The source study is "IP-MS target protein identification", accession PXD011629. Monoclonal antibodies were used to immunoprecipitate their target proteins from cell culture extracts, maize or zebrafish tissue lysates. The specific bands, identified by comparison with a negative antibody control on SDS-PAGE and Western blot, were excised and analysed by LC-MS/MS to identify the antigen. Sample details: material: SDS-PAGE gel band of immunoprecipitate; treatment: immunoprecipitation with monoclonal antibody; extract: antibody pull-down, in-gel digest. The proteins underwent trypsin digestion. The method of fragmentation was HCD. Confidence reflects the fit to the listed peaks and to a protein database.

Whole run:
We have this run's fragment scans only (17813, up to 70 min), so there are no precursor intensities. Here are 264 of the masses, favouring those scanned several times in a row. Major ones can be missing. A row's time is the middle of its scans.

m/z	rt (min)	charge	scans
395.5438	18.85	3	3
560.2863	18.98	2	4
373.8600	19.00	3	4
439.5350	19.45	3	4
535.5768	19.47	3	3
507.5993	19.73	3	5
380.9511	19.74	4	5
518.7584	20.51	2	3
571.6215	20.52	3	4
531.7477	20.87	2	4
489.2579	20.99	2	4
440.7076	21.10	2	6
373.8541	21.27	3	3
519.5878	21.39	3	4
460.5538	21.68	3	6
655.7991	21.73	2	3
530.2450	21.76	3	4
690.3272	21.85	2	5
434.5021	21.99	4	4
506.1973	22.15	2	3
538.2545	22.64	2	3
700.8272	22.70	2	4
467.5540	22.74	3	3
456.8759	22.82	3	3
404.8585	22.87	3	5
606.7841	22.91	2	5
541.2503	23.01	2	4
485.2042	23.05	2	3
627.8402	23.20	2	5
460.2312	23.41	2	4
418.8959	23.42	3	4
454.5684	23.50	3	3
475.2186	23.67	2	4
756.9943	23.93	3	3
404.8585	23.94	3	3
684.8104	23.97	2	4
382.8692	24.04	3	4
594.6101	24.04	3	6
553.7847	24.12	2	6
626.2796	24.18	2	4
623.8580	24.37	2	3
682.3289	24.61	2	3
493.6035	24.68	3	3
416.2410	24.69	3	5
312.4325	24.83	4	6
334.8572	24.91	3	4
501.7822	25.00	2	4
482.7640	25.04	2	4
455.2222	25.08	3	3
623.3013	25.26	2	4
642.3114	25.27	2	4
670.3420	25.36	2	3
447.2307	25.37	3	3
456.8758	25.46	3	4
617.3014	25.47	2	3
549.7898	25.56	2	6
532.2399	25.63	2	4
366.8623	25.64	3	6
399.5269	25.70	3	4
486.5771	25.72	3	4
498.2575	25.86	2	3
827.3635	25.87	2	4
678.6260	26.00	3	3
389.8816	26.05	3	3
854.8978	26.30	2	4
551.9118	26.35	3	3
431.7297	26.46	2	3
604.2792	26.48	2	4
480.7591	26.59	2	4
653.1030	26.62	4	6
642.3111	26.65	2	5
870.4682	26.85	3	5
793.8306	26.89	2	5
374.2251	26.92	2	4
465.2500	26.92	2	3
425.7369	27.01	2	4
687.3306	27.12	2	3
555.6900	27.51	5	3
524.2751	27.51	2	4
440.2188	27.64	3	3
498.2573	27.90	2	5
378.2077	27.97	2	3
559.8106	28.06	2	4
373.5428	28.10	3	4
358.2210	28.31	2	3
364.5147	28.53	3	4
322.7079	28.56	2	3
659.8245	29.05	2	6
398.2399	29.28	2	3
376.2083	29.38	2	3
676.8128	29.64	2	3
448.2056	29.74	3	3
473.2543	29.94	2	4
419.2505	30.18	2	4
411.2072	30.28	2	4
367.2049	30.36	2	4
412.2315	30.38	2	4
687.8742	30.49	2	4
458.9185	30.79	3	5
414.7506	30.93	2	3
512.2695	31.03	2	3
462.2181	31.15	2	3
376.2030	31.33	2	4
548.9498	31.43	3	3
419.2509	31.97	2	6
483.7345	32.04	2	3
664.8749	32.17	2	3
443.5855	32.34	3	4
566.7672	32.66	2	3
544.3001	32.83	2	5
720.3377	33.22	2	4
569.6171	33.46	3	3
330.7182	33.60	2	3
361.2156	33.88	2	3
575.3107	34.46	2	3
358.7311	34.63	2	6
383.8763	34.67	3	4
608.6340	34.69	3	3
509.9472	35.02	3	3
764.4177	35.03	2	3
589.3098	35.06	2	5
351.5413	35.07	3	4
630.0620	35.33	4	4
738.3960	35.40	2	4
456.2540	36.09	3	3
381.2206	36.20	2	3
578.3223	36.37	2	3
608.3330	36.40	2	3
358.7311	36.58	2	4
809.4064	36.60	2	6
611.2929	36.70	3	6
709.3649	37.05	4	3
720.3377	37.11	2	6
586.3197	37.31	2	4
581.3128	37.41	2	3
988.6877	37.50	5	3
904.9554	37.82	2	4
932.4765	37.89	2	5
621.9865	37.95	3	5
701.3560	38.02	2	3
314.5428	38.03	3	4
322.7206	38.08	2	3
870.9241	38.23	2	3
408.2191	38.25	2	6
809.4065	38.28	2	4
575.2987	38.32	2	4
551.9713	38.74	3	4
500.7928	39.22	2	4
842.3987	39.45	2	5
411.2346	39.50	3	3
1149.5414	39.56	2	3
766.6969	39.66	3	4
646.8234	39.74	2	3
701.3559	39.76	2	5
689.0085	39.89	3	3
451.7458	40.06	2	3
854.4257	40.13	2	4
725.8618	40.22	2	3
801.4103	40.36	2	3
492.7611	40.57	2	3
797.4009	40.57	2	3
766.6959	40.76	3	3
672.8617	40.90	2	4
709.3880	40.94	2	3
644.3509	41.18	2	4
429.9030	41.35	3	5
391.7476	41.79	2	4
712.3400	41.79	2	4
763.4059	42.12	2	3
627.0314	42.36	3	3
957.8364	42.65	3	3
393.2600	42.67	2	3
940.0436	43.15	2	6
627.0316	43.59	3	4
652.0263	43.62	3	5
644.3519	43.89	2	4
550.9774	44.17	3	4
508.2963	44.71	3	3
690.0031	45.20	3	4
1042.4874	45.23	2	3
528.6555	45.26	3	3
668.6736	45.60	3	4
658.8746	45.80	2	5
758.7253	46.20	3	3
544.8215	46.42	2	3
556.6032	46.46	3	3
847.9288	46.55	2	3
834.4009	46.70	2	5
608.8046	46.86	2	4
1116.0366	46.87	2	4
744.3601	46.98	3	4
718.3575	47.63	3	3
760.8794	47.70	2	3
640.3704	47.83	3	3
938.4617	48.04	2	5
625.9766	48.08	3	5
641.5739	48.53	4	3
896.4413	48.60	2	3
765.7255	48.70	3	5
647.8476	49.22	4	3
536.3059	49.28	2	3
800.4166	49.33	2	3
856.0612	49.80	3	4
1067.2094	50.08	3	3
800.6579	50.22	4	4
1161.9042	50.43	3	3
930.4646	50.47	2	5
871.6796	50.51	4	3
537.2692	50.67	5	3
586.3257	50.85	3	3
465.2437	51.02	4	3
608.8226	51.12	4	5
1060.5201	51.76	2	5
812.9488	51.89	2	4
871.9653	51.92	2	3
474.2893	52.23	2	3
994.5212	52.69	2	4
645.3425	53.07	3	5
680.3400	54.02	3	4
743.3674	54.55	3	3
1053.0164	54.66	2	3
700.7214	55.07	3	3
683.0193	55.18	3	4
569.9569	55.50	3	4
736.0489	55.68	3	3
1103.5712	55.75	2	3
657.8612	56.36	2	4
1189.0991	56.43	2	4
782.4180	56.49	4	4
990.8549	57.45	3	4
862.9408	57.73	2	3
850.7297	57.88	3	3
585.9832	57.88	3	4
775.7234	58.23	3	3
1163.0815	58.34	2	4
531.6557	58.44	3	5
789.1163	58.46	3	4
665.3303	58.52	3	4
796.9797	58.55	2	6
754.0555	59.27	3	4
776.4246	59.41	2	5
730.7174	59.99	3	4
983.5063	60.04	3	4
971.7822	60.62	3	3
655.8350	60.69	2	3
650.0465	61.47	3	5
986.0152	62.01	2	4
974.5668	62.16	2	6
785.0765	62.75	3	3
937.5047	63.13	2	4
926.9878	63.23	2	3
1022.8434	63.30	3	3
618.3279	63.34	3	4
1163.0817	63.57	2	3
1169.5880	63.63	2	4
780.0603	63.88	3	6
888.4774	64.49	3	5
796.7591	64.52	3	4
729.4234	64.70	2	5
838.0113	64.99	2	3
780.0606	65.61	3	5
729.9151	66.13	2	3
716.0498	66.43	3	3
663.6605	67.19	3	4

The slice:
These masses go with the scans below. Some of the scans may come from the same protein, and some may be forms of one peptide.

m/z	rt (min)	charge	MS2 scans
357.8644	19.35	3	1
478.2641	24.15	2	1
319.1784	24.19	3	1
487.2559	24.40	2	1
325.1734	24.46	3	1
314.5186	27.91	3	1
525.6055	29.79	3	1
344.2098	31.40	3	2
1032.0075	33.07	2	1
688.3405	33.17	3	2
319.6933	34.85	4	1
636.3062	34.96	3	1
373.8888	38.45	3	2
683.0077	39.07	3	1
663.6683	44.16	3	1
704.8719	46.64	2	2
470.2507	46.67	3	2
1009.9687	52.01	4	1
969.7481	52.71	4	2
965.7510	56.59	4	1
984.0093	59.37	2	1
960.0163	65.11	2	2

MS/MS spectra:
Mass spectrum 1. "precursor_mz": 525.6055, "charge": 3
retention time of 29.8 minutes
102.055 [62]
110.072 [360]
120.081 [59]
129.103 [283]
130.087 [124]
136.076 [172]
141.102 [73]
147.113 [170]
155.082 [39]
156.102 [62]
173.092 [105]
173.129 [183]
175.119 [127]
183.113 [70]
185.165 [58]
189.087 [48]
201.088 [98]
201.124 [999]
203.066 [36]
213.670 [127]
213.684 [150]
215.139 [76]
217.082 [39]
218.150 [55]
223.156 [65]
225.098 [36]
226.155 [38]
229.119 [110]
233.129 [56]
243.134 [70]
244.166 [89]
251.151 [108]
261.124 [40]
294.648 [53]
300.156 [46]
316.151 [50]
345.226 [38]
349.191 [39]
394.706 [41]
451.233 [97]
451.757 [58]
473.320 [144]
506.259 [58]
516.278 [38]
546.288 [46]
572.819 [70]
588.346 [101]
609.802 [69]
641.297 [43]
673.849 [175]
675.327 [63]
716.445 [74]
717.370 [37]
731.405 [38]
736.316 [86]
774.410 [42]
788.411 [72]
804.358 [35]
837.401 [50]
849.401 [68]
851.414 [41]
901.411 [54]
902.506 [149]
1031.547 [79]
Proposed peptides:
* DISDIEGEKDGIRK [secure, 99%]
Source protein: Hexokinase-2 (HK2, P52789, Homo sapiens)
Assignments:
- a2, 201.124
- y1-H2O, 129.103
- y12^2, 673.849
- y1, 147.113
- y8, 902.506
- y4, 473.320
- y1-NH3, 130.087
- b2, 229.119
- y5, 588.346
- y9, 1031.547
- y6, 716.445
- y10^2, 572.819
- E immonium, 102.055
- y8^2, 451.757
- b3, 316.151
- IEG internal, 300.156
- y9^2, 516.278
Probable second peptide in the scan: HLAEHSPYYEAMK (3+, m/z 525.91): b2 251.151, y3 349.191, b4 451.233, y5 641.297, y6 804.358, y7 901.411

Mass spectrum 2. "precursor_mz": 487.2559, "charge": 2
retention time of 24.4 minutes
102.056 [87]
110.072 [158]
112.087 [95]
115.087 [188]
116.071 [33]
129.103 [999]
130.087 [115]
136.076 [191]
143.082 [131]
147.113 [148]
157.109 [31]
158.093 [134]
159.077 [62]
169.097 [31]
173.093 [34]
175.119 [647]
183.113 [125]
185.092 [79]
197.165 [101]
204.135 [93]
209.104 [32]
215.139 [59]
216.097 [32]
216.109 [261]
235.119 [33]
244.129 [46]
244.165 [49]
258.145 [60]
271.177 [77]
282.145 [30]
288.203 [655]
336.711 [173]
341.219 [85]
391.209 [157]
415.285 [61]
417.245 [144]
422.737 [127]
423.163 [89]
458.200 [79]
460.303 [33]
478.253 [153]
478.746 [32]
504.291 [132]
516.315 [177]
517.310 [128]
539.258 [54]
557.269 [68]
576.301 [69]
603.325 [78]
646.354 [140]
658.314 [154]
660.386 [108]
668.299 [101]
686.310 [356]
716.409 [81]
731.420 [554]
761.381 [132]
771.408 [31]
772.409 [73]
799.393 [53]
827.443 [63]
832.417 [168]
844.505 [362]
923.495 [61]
Proposed peptides:
* EGDRVEIR [secure, 99%]
Source protein: Cell surface glycoprotein MUC18 (MCAM, P43121, Homo sapiens)
Assignments:
- y2, 288.203
- y1, 175.119
- b6, 686.310
- y4, 516.315
- y5^2, 336.711
- a6, 658.314
- prec-H2O^2, 478.253
- y3, 417.245
- y1-NH3, 158.093
- y7^2, 422.737
- b6-H2O, 668.299
- R-NH3 immonium, 112.087
- a1, 102.056
- b4, 458.200
- y2-NH3, 271.177
- b5, 557.269
- y7-NH3, 827.443
- a2, 159.077
- b5-H2O, 539.258
- b7, 799.393
- prec-NH3^2, 478.746
- y1-H2O, 157.109

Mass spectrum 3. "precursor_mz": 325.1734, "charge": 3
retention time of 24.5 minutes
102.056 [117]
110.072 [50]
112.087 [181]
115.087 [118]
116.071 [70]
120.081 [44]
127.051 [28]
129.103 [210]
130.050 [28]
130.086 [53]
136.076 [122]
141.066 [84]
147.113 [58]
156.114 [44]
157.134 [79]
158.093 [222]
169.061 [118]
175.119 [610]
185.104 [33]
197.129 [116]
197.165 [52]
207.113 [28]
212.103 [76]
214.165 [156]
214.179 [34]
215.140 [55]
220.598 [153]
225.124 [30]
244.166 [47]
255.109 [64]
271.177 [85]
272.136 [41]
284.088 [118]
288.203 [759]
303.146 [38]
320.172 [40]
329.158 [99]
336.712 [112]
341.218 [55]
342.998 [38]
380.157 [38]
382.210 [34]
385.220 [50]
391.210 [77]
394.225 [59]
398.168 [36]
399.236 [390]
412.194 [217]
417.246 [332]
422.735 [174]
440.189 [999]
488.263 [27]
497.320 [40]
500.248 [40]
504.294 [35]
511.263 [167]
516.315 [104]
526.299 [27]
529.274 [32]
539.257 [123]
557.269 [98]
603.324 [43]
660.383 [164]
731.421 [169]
The same neutral mass as scan 2, at another charge and at about the same time. Recurring here: that scan's b5, y1, y2, y3, y4, y5^2 and y7^2.
Proposed peptides:
* EGDRVEIR [secure, 99%]
Source protein: Cell surface glycoprotein MUC18 (MCAM, P43121, Homo sapiens)
Assignments:
- b4-H2O, 440.189
- y2, 288.203
- y1, 175.119
- y3-H2O, 399.236
- y3, 417.246
- y1-NH3, 158.093
- R-NH3 immonium, 112.087
- y7^2, 422.735
- b4-H2O^2, 220.598
- b5-H2O, 539.257
- b2-H2O, 169.061
- b3-H2O, 284.088
- a1, 102.056
- y5^2, 336.712
- y4, 516.315
- GDR internal, 329.158
- b5, 557.269
- y2-NH3, 271.177
- y6^2, 394.225
- y6-H2O^2, 385.220
- DR internal, 272.136
- DRVE internal, 500.248
- a5, 529.274
Probable second peptide in the scan: KLAYRPPK (3+, m/z 324.87): y1 147.113, y2 244.166, y3 341.218, y4 497.320, y5 660.383, y6 731.421

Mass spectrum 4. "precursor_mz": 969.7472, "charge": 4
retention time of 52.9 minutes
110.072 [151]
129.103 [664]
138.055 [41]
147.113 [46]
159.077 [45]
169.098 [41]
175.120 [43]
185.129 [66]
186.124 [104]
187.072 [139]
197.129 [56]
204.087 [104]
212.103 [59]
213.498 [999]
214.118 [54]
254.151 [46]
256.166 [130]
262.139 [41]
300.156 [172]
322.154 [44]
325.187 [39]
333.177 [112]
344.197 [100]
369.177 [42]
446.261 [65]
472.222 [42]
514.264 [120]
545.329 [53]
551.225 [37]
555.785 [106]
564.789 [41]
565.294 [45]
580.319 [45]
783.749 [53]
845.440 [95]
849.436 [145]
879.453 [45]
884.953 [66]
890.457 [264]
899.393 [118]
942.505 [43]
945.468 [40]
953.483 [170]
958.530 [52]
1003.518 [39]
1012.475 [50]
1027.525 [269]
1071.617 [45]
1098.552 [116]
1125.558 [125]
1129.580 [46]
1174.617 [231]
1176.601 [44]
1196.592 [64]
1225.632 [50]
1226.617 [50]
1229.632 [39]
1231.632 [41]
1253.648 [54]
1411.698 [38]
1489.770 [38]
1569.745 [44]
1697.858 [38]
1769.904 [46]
Proposed peptides:
* DAIKPNLM(+15.99)QTLEGTPVFVHAGPFANIAHGNSSVLADK [probable, 90%]
Source protein: Monofunctional C1-tetrahydrofolate synthase, mitochondrial (MTHFD1L, Q6UB35, Homo sapiens)
Assignments:
- y1-H2O, 129.103
- b9, 1027.525
- y9, 890.457
- y23^2, 1174.617
- b3, 300.156
- y19^2, 953.483
- H immonium, 110.072
- y17^2, 849.436
- b2, 187.072
- b9^2, 514.264
- y11, 1098.552
- y3, 333.177
- b10-H2O^2, 555.785
- PVF internal, 344.197
- y18^2, 884.953
- y4, 446.261
- y25^2, 1253.648
- y5, 545.329
- b5-H2O^2, 254.151
- y1, 147.113
- b10^2+i, 565.294
- a2, 159.077
- PNLM(+15.99) internal, 472.222
- b23-H2O^2, 1231.632
- y2, 262.139
- b10^2, 564.789
- PNL internal, 325.187
- y17, 1697.858

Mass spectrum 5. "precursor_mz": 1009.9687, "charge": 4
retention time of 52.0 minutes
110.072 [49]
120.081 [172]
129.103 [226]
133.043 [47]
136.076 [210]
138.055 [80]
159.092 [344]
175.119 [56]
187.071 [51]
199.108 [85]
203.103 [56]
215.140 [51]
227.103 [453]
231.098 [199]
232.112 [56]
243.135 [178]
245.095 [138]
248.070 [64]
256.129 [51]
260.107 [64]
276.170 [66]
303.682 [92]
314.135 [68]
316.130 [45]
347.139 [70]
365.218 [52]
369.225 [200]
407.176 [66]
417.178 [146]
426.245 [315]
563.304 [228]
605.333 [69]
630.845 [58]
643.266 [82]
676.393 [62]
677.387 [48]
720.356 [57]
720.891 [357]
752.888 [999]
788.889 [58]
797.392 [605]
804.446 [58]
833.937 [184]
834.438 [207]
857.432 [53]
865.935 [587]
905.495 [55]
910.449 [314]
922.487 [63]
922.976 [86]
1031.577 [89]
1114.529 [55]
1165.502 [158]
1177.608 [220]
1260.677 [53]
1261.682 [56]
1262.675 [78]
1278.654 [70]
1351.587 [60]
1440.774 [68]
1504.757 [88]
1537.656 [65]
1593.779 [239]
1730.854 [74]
Proposed peptides:
* TEFKVDSDDQWGEYSC(+57.02)VFLPEPM(+15.99)GTANIQLHGPPR [secure, 99%]
Source protein: Basigin (BSG, P35613, Homo sapiens)
Assignments:
- y14^2, 752.888
- y16^2, 865.935
- PE internal, 227.103
- y14-CH4SO^2, 720.891
- W immonium, 159.092
- y4, 426.245
- y5, 563.304
- Y immonium, 136.076
- y16-CH4SO^2+i, 834.438
- y3, 369.225
- b2, 231.098
- y16-CH4SO^2, 833.937
- F immonium, 120.081
- b10, 1165.502
- PM(+15.99) internal, 245.095
- y9, 1031.577
- y14, 1504.757
- PE-CO internal, 199.108
- y12+2i, 1262.675
- y16, 1730.854
- SC(+57.02)V internal, 347.139
- b5, 605.333
- y14-CH4SO, 1440.774
- C(+57.02)VF internal, 407.176
- FK internal, 276.170
- b13, 1537.656
- SC(+57.02) internal, 248.070
- C(+57.02)V internal, 260.107
- y17^2, 922.487
- y6, 676.393
- b11, 1351.587
- y7, 804.446
- y12^2, 630.845
- b6, 720.356
- y1, 175.119
- y12+i, 1261.682
- a2, 203.103
- C(+57.02)V-CO internal, 232.112
- y12, 1260.677
- y16-NH3^2, 857.432
- GE internal, 187.071
- H immonium, 110.072
- C(cam) immonium, 133.043

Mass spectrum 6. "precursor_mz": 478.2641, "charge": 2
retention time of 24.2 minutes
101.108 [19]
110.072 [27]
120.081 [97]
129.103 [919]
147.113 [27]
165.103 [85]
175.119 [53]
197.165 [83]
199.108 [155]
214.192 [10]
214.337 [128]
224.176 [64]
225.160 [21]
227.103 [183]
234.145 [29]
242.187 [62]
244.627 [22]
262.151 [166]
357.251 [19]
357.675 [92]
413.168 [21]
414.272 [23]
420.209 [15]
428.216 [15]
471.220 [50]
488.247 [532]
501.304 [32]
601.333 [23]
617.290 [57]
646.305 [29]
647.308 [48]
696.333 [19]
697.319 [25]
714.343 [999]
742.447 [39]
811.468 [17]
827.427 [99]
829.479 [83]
Proposed peptides:
* KLPEPESR [secure, 99%]
Source protein: Cell surface glycoprotein MUC18 (MCAM, P43121, Homo sapiens)
Assignments:
- y6, 714.343
- y4, 488.247
- PE internal, 227.103
- y2, 262.151
- PE-CO internal, 199.108
- y7, 827.427
- y6^2, 357.675
- b2-H2O, 224.176
- b2, 242.187
- y5, 617.290
- y1, 175.119
- y4-NH3, 471.220
- y6-NH3, 697.319
- y4^2, 244.627
- b2-NH3, 225.160
- y6-H2O, 696.333
- a1, 101.108
- a2, 214.192

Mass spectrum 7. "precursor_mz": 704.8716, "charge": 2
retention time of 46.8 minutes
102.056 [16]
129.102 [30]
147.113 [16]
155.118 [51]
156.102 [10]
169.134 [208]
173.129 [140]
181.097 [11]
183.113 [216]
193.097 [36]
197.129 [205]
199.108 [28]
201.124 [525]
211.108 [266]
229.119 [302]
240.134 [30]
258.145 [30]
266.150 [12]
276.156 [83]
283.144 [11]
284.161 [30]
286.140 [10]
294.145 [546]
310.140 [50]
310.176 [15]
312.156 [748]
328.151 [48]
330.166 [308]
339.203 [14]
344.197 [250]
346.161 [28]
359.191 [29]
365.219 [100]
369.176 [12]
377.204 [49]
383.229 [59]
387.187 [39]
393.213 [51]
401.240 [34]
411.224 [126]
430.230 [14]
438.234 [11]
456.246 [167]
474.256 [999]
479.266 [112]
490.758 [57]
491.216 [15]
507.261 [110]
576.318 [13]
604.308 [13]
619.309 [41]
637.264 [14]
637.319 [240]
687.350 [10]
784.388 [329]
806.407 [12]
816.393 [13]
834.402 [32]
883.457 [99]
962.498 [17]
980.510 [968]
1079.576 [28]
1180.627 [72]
Proposed peptides:
* EVTVPVFYPTEK [secure, 99%]
Source protein: Cell surface glycoprotein MUC18 (MCAM, P43121, Homo sapiens)
Assignments:
- y4, 474.256
- y8, 980.510
- b3-H2O, 312.156
- a2, 201.124
- y6, 784.388
- b3, 330.166
- b2, 229.119
- b2-H2O, 211.108
- PVF internal, 344.197
- y5, 637.319
- VP-CO internal, 169.134
- VP internal, 197.129
- y4-H2O, 456.246
- b4-H2O, 411.224
- PVFY internal, 507.261
- y7, 883.457
- y2, 276.156
- y10, 1180.627
- y8^2, 490.758
- PTE-H2O internal, 310.140
- y3, 377.204
- PTE internal, 328.151
- y5-H2O, 619.309
- y1-H2O, 129.102
- y2-H2O, 258.145
- y3-H2O, 359.191
- y9, 1079.576
- PT internal, 199.108
- y8-H2O, 962.498
- a1, 102.056
- y1, 147.113
- YPTE internal, 491.216
- PT-H2O internal, 181.097

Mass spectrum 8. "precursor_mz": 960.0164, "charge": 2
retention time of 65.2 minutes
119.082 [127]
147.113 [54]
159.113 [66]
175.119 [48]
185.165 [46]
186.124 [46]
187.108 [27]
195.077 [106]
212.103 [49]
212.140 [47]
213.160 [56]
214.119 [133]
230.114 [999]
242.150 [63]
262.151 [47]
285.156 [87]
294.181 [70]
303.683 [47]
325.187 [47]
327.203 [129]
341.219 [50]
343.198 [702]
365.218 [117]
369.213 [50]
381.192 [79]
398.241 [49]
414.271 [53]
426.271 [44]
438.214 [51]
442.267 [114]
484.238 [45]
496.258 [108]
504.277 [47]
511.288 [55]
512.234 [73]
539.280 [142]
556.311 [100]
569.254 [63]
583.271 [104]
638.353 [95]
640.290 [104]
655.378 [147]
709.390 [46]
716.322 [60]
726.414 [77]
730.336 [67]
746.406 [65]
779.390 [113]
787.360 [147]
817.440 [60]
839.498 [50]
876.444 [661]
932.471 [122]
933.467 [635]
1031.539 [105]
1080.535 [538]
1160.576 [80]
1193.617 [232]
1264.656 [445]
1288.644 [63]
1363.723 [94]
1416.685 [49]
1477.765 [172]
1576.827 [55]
Proposed peptides:
* TQLVNVAIFGPPWMAFK [secure, 99%]
Source protein: Cell surface glycoprotein MUC18 (MCAM, P43121, Homo sapiens)
Assignments:
- b2, 230.114
- b3, 343.198
- y7, 876.444
- y8, 933.467
- y9, 1080.535
- y11, 1264.656
- y10, 1193.617
- y13, 1477.765
- b6, 655.378
- b5-NH3, 539.280
- VN internal, 214.119
- LVN internal, 327.203
- y3, 365.218
- b4, 442.267
- y6, 779.390
- y4, 496.258
- PPWMA internal, 583.271
- b5, 556.311
- b6-NH3, 638.353
- y12, 1363.723
- NVA internal, 285.156
- PPW internal, 381.192
- b7, 726.414
- PPWM internal, 512.234
- y2, 294.181
- PPWMAF internal, 730.336
- QL internal, 242.150
- LV internal, 213.160
- y14, 1576.827
- y1, 147.113
- a4, 414.271
- GPPW internal, 438.214
- b8, 839.498
- QLV internal, 341.219
- NVAI internal, 398.241
- b2-H2O, 212.103
- b3-H2O, 325.187
- b7-NH3, 709.390
- LV-CO internal, 185.165
- VN-CO internal, 186.124
- LVNV internal, 426.271

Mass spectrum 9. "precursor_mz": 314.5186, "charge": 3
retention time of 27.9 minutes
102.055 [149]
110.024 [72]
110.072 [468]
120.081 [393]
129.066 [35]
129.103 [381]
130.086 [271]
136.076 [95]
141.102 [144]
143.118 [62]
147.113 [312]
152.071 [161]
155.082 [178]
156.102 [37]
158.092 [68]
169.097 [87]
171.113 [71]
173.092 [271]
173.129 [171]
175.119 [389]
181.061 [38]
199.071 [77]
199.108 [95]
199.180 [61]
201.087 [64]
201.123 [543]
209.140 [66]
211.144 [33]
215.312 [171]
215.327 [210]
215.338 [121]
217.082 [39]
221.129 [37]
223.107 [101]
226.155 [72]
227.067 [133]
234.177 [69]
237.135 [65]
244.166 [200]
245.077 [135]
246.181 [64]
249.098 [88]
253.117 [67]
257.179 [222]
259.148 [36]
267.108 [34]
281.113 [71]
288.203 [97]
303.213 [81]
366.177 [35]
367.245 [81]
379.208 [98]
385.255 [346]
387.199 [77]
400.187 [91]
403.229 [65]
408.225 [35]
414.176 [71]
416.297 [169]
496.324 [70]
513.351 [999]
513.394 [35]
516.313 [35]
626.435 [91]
Proposed peptides:
* AEDLPLRK [secure, 99%]
Source protein: Extended synaptotagmin-1 (ESYT1, Q9BSJ8, Homo sapiens)
Assignments:
- y4, 513.351
- y1-H2O, 129.103
- y1, 147.113
- y1-NH3, 130.086
- a2, 173.092
- y4^2, 257.179
- y3, 416.297
- E immonium, 102.055
- y5, 626.435
- y2, 303.213
- PLR internal, 367.245
- y4-NH3, 496.324
- b2, 201.087

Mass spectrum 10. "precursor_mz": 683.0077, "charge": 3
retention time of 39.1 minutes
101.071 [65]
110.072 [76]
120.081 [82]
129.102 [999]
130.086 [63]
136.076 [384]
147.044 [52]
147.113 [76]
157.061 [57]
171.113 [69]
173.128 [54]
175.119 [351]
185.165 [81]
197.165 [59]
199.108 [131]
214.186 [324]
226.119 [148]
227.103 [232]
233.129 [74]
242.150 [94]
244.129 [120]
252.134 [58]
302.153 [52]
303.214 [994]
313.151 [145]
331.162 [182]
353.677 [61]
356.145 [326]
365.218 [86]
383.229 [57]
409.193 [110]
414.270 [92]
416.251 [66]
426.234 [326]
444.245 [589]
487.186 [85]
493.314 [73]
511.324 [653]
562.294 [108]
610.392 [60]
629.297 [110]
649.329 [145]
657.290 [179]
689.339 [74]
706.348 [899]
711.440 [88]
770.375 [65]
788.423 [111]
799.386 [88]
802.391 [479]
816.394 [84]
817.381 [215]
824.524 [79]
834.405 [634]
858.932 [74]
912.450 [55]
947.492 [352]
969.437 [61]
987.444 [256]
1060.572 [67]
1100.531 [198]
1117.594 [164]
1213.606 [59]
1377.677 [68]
Proposed peptides:
* SDKLPEEMGLLQGSSGDKR [secure, 99%]
Source protein: Cell surface glycoprotein MUC18 (MCAM, P43121, Homo sapiens)
Assignments:
- y2, 303.214
- y7, 706.348
- y8, 834.405
- b4, 444.245
- y15^2, 802.391
- y9, 947.492
- y1, 175.119
- PEE internal, 356.145
- b4-H2O, 426.234
- b9, 987.444
- PE internal, 227.103
- y8-NH3, 817.381
- b10, 1100.531
- b3, 331.162
- PEEMGL internal, 657.290
- y11, 1117.594
- b3-H2O, 313.151
- y6, 649.329
- PE-CO internal, 199.108
- DK internal, 244.129
- y8-NH3^2, 409.193
- y5, 562.294
- LQ internal, 242.150
- b7, 799.386
- PEEM internal, 487.186
- y8-H2O, 816.394
- y16^2, 858.932
- y13^2, 689.339
- GL internal, 171.113
- y13, 1377.677
- y10, 1060.572
- a4, 416.251
- Q immonium, 101.071
- y7^2, 353.677
- b9-H2O, 969.437
- b11, 1213.606
- MGL internal, 302.153

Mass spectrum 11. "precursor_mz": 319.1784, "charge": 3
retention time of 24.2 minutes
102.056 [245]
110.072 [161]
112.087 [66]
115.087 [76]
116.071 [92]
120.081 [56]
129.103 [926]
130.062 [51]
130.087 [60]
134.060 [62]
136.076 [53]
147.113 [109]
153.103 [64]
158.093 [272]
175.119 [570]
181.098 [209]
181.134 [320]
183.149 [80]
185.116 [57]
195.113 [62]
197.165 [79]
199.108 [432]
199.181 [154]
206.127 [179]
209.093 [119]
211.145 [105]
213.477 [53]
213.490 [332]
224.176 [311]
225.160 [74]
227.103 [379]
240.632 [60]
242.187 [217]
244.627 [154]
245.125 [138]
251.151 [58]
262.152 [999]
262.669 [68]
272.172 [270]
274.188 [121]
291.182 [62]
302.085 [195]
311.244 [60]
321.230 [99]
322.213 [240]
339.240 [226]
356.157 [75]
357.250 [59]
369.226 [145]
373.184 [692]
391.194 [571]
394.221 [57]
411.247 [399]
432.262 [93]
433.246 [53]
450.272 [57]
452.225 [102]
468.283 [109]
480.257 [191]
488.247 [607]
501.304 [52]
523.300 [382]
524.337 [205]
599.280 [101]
The same neutral mass as scan 6, at another charge and at about the same time. Shared peaks include scan 6's b2, y1, y2, y4 and y4^2.
Proposed peptides:
* KLPEPESR [secure, 99%]
Source protein: Cell surface glycoprotein MUC18 (MCAM, P43121, Homo sapiens)
Assignments:
- y2, 262.152
- y3-H2O, 373.184
- y4, 488.247
- y3, 391.194
- y1, 175.119
- PE-CO internal, 199.108
- PE internal, 227.103
- b2-H2O, 224.176
- y1-NH3, 158.093
- E immonium, 102.056
- b3-NH3, 322.213
- b3, 339.240
- b2, 242.187
- y4^2, 244.627
- y2-NH3, 245.125
- PE-H2O internal, 209.093
- b4, 468.283
- LP internal, 211.145
- y5-H2O, 599.280
- b3-H2O, 321.230
- LP-CO internal, 183.149
- b2-NH3, 225.160
- R-NH3 immonium, 112.087
- a3, 311.244
- b4-H2O, 450.272

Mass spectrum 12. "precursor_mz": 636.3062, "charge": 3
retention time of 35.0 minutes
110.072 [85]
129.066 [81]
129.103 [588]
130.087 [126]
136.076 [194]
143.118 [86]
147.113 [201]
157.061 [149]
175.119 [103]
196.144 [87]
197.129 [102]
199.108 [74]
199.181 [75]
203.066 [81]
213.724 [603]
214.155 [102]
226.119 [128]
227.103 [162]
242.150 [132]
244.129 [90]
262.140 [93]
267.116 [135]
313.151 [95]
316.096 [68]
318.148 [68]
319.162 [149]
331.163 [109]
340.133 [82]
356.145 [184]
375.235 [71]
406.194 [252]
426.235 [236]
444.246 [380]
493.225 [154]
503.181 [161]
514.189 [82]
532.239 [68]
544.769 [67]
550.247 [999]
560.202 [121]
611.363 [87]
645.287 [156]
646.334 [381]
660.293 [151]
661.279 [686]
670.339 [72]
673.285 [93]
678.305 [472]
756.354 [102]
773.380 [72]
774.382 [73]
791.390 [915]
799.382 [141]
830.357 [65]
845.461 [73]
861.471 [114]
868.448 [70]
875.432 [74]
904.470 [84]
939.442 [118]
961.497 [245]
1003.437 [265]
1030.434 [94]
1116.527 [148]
Compared with scan 10, the neutral mass is about 140.10 Da lighter. Shared peaks include scan 10's b3, b4 and b7.
Proposed peptides:
* SDKLPEEM(+15.99)GLLQGSSGDK [secure, 99%]
Source protein: Cell surface glycoprotein MUC18 (MCAM, P43121, Homo sapiens)
Assignments:
- y6, 550.247
- y8, 791.390
- y7-NH3, 661.279
- y1-H2O, 129.103
- y7, 678.305
- b4, 444.246
- b9, 1003.437
- y4, 406.194
- y10, 961.497
- b4-H2O, 426.235
- y1, 147.113
- PEE internal, 356.145
- PE internal, 227.103
- PEEM(+15.99) internal, 503.181
- y5, 493.225
- y7-H2O, 660.293
- y3, 319.162
- b10, 1116.527
- b7, 799.382
- y6-NH3^2, 267.116
- LQ internal, 242.150
- y1-NH3, 130.087
- PEEM(+15.99)G internal, 560.202
- b9-CH4SO, 939.442
- b3, 331.163
- LQ-CO internal, 214.155
- b3-H2O, 313.151
- y2, 262.140
- PEEM(+15.99)GL internal, 673.285
- y2-H2O, 244.129
- y9, 904.470
- b2, 203.066
- PE-CO internal, 199.108
- b6, 670.339
- y8-H2O, 773.380
- M(+15.99)GL internal, 318.148
- y6-H2O, 532.239

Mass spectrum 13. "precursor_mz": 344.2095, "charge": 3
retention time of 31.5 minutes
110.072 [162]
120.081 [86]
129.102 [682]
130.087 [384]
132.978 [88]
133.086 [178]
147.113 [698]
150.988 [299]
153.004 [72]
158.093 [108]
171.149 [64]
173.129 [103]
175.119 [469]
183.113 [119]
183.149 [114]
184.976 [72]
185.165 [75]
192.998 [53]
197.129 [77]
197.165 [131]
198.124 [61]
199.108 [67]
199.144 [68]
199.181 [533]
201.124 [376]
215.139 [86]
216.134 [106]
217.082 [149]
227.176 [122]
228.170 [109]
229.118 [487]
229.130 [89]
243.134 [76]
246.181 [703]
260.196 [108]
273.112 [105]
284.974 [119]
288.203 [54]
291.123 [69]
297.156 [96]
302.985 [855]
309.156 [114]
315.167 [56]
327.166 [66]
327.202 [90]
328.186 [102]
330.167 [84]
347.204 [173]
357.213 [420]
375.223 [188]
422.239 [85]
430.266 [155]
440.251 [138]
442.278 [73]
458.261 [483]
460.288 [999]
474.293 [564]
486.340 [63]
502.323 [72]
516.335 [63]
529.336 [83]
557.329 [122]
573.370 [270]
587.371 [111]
Proposed peptides:
* KSELVVEVK [secure, 99%]
Source protein: Cell surface glycoprotein MUC18 (MCAM, P43121, Homo sapiens)
Assignments:
- y2, 246.181
- y1, 147.113
- y1-H2O, 129.102
- y4, 474.293
- b4, 458.261
- y3-H2O, 357.213
- y1-NH3, 130.087
- y3, 375.223
- a4, 430.266
- b4-H2O, 440.251
- b5, 557.329
- y2-H2O, 228.170
- b2, 216.134
- VVE internal, 328.186
- SEL internal, 330.167
- a5, 529.336
- b2-NH3, 199.108
- b3-H2O, 327.166
- b2-H2O, 198.124

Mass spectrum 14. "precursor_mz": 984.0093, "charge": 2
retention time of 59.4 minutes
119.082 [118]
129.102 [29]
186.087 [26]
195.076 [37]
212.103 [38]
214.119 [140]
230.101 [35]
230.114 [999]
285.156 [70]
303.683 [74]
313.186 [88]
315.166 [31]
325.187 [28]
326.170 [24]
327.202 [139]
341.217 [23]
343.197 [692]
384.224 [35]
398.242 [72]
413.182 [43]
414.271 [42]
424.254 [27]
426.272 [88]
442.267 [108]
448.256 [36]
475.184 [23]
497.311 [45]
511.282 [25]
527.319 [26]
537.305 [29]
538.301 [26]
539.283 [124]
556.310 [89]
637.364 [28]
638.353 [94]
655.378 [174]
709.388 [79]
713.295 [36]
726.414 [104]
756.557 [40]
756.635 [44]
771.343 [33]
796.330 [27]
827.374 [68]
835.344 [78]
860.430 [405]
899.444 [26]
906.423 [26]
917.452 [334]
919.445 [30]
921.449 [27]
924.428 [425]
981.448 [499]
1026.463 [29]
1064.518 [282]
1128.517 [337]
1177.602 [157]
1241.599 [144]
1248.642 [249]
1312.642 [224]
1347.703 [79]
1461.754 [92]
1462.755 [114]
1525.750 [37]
Compared with scan 8, the neutral mass is about 47.99 Da heavier. Recurring here: scan 8's b2, b3, b4, b5, b6 and b7. Moved by the same mass: scan 8's y6 to 827.374, y7 to 924.428, y8 to 981.448, y9 to 1128.517, y10 to 1241.599.
Proposed peptides:
* TQLVNVAIFGPPW(+31.99)M(+15.99)AFK [favoured, 80%]
Source protein: Cell surface glycoprotein MUC18 (MCAM, P43121, Homo sapiens), if the peptide is right
Assignments:
- b2, 230.114
- b3, 343.197
- y8, 981.448
- y7, 924.428
- y7-CH4SO, 860.430
- y9, 1128.517
- y8-CH4SO, 917.452
- y9-CH4SO, 1064.518
- y11-CH4SO, 1248.642
- y11, 1312.642
- b6, 655.378
- y10-CH4SO, 1177.602
- y10, 1241.599
- VN internal, 214.119
- LVN internal, 327.202
- b5-NH3, 539.283
- y13-CH4SO+i, 1462.755
- b4, 442.267
- b7, 726.414
- b6-NH3, 638.353
- y13-CH4SO, 1461.754
- b5, 556.310
- VNV internal, 313.186
- LVNV internal, 426.272
- y12-CH4SO, 1347.703
- b7-NH3, 709.388
- NVAI internal, 398.242
- NVA internal, 285.156
- y6, 827.374
- PPW(+31.99) internal, 413.182
- a4, 414.271
- b2-H2O, 212.103
- y13, 1525.750
- y5-NH3, 713.295
- y4-CH4SO, 448.256
- VNVA internal, 384.224
- y1-H2O, 129.102
- b6-H2O, 637.364
- b3-H2O, 325.187
- b4-H2O, 424.254
- b5-H2O, 538.301
- b3-NH3, 326.170
- QLV internal, 341.217

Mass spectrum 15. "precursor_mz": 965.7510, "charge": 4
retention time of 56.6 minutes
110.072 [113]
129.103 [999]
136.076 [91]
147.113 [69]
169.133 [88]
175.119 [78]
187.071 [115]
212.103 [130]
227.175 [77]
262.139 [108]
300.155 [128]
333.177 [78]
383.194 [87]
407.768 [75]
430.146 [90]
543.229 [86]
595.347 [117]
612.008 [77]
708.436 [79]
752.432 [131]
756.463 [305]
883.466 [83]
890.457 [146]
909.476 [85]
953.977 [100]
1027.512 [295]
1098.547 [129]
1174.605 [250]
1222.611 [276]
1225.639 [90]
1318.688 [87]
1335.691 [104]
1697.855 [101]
Against scan 4, this peptide measures about 15.98 Da lighter. The peaks in common include scan 4's b3, y1, y2, y3, y9, y11, y17 and y23^2.
Proposed peptides:
* DAIKPNLMQTLEGTPVFVHAGPFANIAHGNSSVLADK [probable, 90%]
Source protein: Monofunctional C1-tetrahydrofolate synthase, mitochondrial (MTHFD1L, Q6UB35, Homo sapiens)
Assignments:
- y1-H2O, 129.103
- y10, 1027.512
- y23^2, 1174.605
- y9, 890.457
- b7, 752.432
- y11, 1098.547
- b3, 300.155
- b2, 187.071
- H immonium, 110.072
- y2, 262.139
- y17, 1697.855
- b11, 1225.639
- b8, 883.466
- y3, 333.177
- y1, 147.113

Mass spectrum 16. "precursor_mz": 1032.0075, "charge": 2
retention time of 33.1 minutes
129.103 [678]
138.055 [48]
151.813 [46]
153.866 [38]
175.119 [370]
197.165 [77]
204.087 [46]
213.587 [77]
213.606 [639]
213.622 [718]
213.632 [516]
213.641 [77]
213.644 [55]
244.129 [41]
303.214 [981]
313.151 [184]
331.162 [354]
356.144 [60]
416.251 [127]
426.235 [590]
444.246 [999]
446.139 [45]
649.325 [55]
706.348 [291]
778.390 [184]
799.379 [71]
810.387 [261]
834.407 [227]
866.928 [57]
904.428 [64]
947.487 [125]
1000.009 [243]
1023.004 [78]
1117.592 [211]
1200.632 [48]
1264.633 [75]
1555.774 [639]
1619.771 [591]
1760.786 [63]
Compared with scan 10, this peptide measures about 16.00 Da heavier. Recurring here: that scan's b7, y1, y2, y6, y7, y8, y9 and y11. Shifted by that mass, divided by the ion's charge: that scan's y15^2 to 810.387, y16^2 to 866.928.
Proposed peptides:
* SDKLPEEM(+15.99)GLLQGSSGDKR [secure, 99%]
Source protein: Cell surface glycoprotein MUC18 (MCAM, P43121, Homo sapiens)
Assignments:
- b4, 444.246
- y2, 303.214
- y15-CH4SO, 1555.774
- y15, 1619.771
- b4-H2O, 426.235
- y1, 175.119
- b3, 331.162
- y7, 706.348
- y15^2, 810.387
- prec-CH4SO^2, 1000.009
- y8, 834.407
- y11, 1117.592
- b3-H2O, 313.151
- y15-CH4SO^2, 778.390
- a4, 416.251
- y9, 947.487
- prec-H2O^2, 1023.004
- y12, 1264.633
- b7, 799.379
- b17, 1760.786
- PEE internal, 356.144
- y16^2, 866.928
- y6, 649.325
- y12-CH4SO, 1200.632
- DK internal, 244.129

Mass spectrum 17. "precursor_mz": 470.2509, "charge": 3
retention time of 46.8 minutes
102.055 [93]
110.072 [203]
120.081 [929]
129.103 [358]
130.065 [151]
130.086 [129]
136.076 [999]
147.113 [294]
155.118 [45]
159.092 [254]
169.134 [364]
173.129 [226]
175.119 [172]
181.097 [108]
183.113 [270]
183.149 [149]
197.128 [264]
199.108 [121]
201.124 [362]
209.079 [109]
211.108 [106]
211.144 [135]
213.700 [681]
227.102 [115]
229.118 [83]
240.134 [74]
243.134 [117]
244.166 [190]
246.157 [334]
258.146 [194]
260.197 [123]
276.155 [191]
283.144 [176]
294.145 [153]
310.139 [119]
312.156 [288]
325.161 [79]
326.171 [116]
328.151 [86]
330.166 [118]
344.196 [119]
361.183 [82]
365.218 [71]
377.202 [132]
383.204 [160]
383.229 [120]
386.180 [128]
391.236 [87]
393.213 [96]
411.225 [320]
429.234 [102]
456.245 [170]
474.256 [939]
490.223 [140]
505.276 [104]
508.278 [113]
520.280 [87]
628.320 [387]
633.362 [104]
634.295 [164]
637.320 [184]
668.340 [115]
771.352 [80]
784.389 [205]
Same neutral mass as scan 7, in a different charge state and at about the same time. The peaks in common include that scan's b2, b3, y1, y2, y3, y4, y5 and y6.
Proposed peptides:
* EVTVPVFYPTEK [secure, 99%]
Source protein: Cell surface glycoprotein MUC18 (MCAM, P43121, Homo sapiens)
Assignments:
- Y immonium, 136.076
- y4, 474.256
- F immonium, 120.081
- VP-CO internal, 169.134
- a2, 201.124
- y1-H2O, 129.103
- b4-H2O, 411.225
- y1, 147.113
- b3-H2O, 312.156
- VP internal, 197.128
- y6, 784.389
- y2-H2O, 258.146
- y2, 276.155
- y5, 637.320
- y4-H2O, 456.245
- y3, 377.202
- y1-NH3, 130.086
- PT internal, 199.108
- PVF internal, 344.196
- PTE-H2O internal, 310.139
- b3, 330.166
- b5-H2O, 508.278
- PT-H2O internal, 181.097
- b2-H2O, 211.108
- b4, 429.234
- a1, 102.055
- PTE internal, 328.151
- b2, 229.118

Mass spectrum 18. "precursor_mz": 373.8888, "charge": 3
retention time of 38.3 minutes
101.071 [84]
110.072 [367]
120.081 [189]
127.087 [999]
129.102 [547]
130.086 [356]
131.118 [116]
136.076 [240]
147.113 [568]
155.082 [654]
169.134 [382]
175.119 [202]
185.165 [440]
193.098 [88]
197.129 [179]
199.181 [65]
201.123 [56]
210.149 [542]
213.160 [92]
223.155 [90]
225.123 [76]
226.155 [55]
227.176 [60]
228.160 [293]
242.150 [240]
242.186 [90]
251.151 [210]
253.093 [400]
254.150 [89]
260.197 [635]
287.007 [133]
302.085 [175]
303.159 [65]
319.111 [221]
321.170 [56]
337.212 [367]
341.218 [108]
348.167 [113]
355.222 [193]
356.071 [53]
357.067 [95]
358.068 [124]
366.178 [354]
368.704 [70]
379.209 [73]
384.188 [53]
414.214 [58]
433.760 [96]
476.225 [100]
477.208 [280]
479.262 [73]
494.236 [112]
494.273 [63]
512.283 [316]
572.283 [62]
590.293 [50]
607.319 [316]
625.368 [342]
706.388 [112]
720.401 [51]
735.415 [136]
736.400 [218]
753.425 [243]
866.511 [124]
Proposed peptides:
* GPVLQLHDLK [secure, 99%]
Source protein: Cell surface glycoprotein MUC18 (MCAM, P43121, Homo sapiens)
Assignments:
- a2, 127.087
- b2, 155.082
- y2, 260.197
- y1, 147.113
- y1-H2O, 129.102
- H immonium, 110.072
- y1-NH3, 130.086
- LHD internal, 366.178
- y5, 625.368
- y4, 512.283
- y6, 753.425
- y6-NH3, 736.400
- y6-H2O, 735.415
- y7, 866.511
- QLHD internal, 494.236
- VLQ internal, 341.218
- y7^2, 433.760
- y2-H2O, 242.186
- b3, 254.150
- Q immonium, 101.071
- QLH internal, 379.209
- LHDL internal, 479.262
- y6-NH3^2, 368.704
- y4-H2O, 494.273
- a3, 226.155

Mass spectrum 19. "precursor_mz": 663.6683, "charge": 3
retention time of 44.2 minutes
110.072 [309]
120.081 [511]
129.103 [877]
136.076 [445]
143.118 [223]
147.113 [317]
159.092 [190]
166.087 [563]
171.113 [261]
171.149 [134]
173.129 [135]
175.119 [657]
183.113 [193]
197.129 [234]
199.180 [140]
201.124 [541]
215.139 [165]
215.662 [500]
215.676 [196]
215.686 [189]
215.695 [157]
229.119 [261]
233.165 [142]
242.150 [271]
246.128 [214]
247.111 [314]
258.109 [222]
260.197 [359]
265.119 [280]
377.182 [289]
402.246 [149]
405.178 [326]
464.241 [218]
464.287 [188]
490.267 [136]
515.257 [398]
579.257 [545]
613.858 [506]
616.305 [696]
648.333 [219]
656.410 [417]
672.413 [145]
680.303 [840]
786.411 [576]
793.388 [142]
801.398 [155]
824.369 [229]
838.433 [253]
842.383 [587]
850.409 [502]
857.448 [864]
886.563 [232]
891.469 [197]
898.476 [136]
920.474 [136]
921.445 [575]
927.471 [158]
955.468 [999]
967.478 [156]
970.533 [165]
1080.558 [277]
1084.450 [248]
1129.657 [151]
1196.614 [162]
Proposed peptides:
* GVM(+15.99)ISHSNIIAGITGM(+15.99)AER [probable, 90%]
Source protein: Fatty acid CoA ligase Acsl3 (ACSL3, O95573, Homo sapiens)
Assignments:
- b9, 955.468
- a2, 129.103
- y9-CH4SO, 857.448
- y6, 680.303
- y6-CH4SO, 616.305
- y1, 175.119
- b8, 842.383
- y8-CH4SO, 786.411
- y9, 921.445
- y5, 579.257
- y8, 850.409
- y5-CH4SO, 515.257
- H immonium, 110.072
- IAG internal, 242.150
- b8-H2O, 824.369
- b9-CH4SO, 891.469
- y10-CH4SO, 970.533
- b12, 1196.614
- a9, 927.471
- y7, 793.388

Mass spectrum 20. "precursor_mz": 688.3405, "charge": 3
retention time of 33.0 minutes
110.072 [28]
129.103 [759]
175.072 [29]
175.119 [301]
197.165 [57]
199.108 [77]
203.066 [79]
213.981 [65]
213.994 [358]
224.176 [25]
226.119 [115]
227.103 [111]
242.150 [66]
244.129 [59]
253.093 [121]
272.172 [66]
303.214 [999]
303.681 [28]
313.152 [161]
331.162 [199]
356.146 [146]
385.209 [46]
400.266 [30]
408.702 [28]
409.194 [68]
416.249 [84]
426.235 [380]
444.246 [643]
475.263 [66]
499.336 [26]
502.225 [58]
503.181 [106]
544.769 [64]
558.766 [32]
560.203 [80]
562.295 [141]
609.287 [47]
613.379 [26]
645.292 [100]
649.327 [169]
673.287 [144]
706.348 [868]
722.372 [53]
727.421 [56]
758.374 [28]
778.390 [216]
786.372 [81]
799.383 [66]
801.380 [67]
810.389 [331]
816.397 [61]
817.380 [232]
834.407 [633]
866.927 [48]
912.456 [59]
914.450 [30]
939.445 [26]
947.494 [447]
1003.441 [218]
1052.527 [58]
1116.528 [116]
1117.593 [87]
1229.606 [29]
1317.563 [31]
The same neutral mass as scan 16, in a different charge state and at about the same time. Shared peaks include scan 16's y2, y6, y7, y8, y9, y11, y15^2 and y16^2.
Proposed peptides:
* SDKLPEEM(+15.99)GLLQGSSGDKR [secure, 99%]
Source protein: Cell surface glycoprotein MUC18 (MCAM, P43121, Homo sapiens)
Assignments:
- y2, 303.214
- y7, 706.348
- b4, 444.246
- y8, 834.407
- y9, 947.494
- b4-H2O, 426.235
- y15^2, 810.389
- y1, 175.119
- y8-NH3, 817.380
- b9, 1003.441
- y15-CH4SO^2, 778.390
- b3, 331.162
- y6, 649.327
- b3-H2O, 313.152
- PEE internal, 356.146
- PEEM(+15.99)GL internal, 673.287
- y5, 562.295
- b10, 1116.528
- PE internal, 227.103
- PEEM(+15.99) internal, 503.181
- y11, 1117.593
- a4, 416.249
- b15-NH3^2, 786.372
- PEEM(+15.99)G internal, 560.203
- b2, 203.066
- PE-CO internal, 199.108
- y8-NH3^2, 409.194
- y15-H2O^2, 801.380
- b7, 799.383
- y4, 475.263
- LQ internal, 242.150
- y8-H2O, 816.397
- DK internal, 244.129
- b10-CH4SO, 1052.527
- b9^2, 502.225
- y16^2, 866.927
- b10^2, 558.766
- a2, 175.072
- b11, 1229.606
- y8-H2O^2, 408.702
- b9-CH4SO, 939.445

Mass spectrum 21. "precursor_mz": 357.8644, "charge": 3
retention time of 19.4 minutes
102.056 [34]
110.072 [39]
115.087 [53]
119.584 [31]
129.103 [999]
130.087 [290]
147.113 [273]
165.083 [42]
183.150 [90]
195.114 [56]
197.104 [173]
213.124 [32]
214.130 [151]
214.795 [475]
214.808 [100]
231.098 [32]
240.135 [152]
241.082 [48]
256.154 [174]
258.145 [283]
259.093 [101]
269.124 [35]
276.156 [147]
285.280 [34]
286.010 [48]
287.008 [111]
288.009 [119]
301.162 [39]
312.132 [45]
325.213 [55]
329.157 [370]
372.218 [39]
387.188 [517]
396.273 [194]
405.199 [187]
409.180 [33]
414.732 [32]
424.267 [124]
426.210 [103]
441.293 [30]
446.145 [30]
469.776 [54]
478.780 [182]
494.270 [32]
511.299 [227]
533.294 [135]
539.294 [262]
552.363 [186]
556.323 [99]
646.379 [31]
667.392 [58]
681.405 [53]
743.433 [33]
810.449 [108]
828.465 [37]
Proposed peptides:
* N(+0.98)GRPLKEEK [secure, 99%]
Source protein: Cell surface glycoprotein MUC18 (MCAM, P43121, Homo sapiens)
Assignments:
- y1-H2O, 129.103
- y3-H2O, 387.188
- b3, 329.157
- y1-NH3, 130.087
- y2-H2O, 258.145
- y1, 147.113
- b5, 539.294
- a5, 511.299
- y3, 405.199
- y8^2, 478.780
- GR internal, 214.130
- y2, 276.156
- y4, 533.294
- GRPL internal, 424.267
- b4, 426.210
- EE internal, 259.093
- b6, 667.392
- y8-H2O^2, 469.776
- EE-H2O internal, 241.082
- b3-NH3, 312.132
- b3^2, 165.083
- a3, 301.162
- y6^2, 372.218
- E immonium, 102.056
- y6, 743.433
- b4-NH3, 409.180
- EE-CO internal, 231.098
- y5, 646.379

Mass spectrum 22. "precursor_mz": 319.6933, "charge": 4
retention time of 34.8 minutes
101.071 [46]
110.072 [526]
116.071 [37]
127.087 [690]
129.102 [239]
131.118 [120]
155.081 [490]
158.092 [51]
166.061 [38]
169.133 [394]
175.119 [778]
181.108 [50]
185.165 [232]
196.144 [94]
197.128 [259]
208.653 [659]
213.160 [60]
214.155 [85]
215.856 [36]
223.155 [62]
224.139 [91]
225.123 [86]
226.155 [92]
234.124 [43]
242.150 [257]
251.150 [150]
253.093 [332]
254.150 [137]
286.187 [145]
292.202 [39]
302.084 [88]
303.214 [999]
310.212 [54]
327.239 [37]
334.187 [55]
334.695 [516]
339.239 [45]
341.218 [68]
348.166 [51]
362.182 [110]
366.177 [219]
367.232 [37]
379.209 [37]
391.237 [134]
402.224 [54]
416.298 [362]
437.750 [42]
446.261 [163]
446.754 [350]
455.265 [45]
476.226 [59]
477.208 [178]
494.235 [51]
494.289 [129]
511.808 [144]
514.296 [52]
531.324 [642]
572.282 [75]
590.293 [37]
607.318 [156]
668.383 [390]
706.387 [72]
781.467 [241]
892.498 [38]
Compared with scan 18, the neutral mass is about 156.10 Da heavier. The peaks in common include that scan's b2 and b3. Moved by the same mass, divided by the ion's charge: scan 18's y1 to 303.214 (y2 here), y2 to 416.298 (y3 here), y4 to 668.383 (y5 here), y5 to 781.467 (y6 here), y7^2 to 511.808 (y8^2 here).
Proposed peptides:
* GPVLQLHDLKR [secure, 99%]
Source protein: Cell surface glycoprotein MUC18 (MCAM, P43121, Homo sapiens)
Assignments:
- y2, 303.214
- y1, 175.119
- a2, 127.087
- y3^2, 208.653
- y4, 531.324
- H immonium, 110.072
- y5^2, 334.695
- b2, 155.081
- PV-CO internal, 169.133
- y5, 668.383
- y3, 416.298
- y7-NH3^2, 446.754
- HD internal, 253.093
- PV internal, 197.128
- LQ internal, 242.150
- y6, 781.467
- VL-CO internal, 185.165
- LHD internal, 366.177
- y7-H2O^2, 446.261
- LH internal, 251.150
- y2-NH3, 286.187
- y8^2, 511.808
- b3, 254.150
- y6^2, 391.237
- a3, 226.155
- LQ-CO internal, 214.155
- VLQ internal, 341.218
- LH-CO internal, 223.155
- VL internal, 213.160
- PVL internal, 310.212
- y4-NH3, 514.296
- y1-NH3, 158.092
- QLHD internal, 494.235
- Q immonium, 101.071
- a4, 339.239
- y7^2, 455.265
- y7-NH3, 892.498
- QLH internal, 379.209
- b4, 367.232

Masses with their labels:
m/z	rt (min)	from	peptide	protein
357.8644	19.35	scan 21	N(+0.98)GRPLKEEK	MCAM
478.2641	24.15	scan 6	KLPEPESR	MCAM
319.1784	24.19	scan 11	KLPEPESR	MCAM
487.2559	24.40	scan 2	EGDRVEIR	MCAM
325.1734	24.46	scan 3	EGDRVEIR	MCAM
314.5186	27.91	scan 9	AEDLPLRK	ESYT1
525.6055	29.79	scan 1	DISDIEGEKDGIRK	HK2
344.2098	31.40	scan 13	KSELVVEVK	MCAM
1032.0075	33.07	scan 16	SDKLPEEM(+15.99)GLLQGSSGDKR	MCAM
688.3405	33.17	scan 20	SDKLPEEM(+15.99)GLLQGSSGDKR	MCAM
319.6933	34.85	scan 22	GPVLQLHDLKR	MCAM
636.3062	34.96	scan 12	SDKLPEEM(+15.99)GLLQGSSGDK	MCAM
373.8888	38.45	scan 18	GPVLQLHDLK	MCAM
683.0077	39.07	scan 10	SDKLPEEMGLLQGSSGDKR	MCAM
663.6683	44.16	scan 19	GVM(+15.99)ISHSNIIAGITGM(+15.99)AER	ACSL3
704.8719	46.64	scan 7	EVTVPVFYPTEK	MCAM
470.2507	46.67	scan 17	EVTVPVFYPTEK	MCAM
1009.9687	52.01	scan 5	TEFKVDSDDQWGEYSC(+57.02)VFLPEPM(+15.99)GTANIQLHGPPR	BSG
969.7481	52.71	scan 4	DAIKPNLM(+15.99)QTLEGTPVFVHAGPFANIAHGNSSVLADK	MTHFD1L
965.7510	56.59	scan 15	DAIKPNLMQTLEGTPVFVHAGPFANIAHGNSSVLADK	MTHFD1L
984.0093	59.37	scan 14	TQLVNVAIFGPPW(+31.99)M(+15.99)AFK (uncertain)	MCAM, if the peptide is right
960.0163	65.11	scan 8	TQLVNVAIFGPPWMAFK	MCAM

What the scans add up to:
- Scans 2, 3, 6, 7, 8, 10, 11, 12, 13, 16, 17, 18, 20, 21 and 22: 10 peptides of Cell surface glycoprotein MUC18 (MCAM, P43121, Homo sapiens). These scans cover residues 177-185, 240-251, 264-271, 389-399, 420-436, 551-558 and 605-632 of its 646 residues. Scan 14 may belong here too.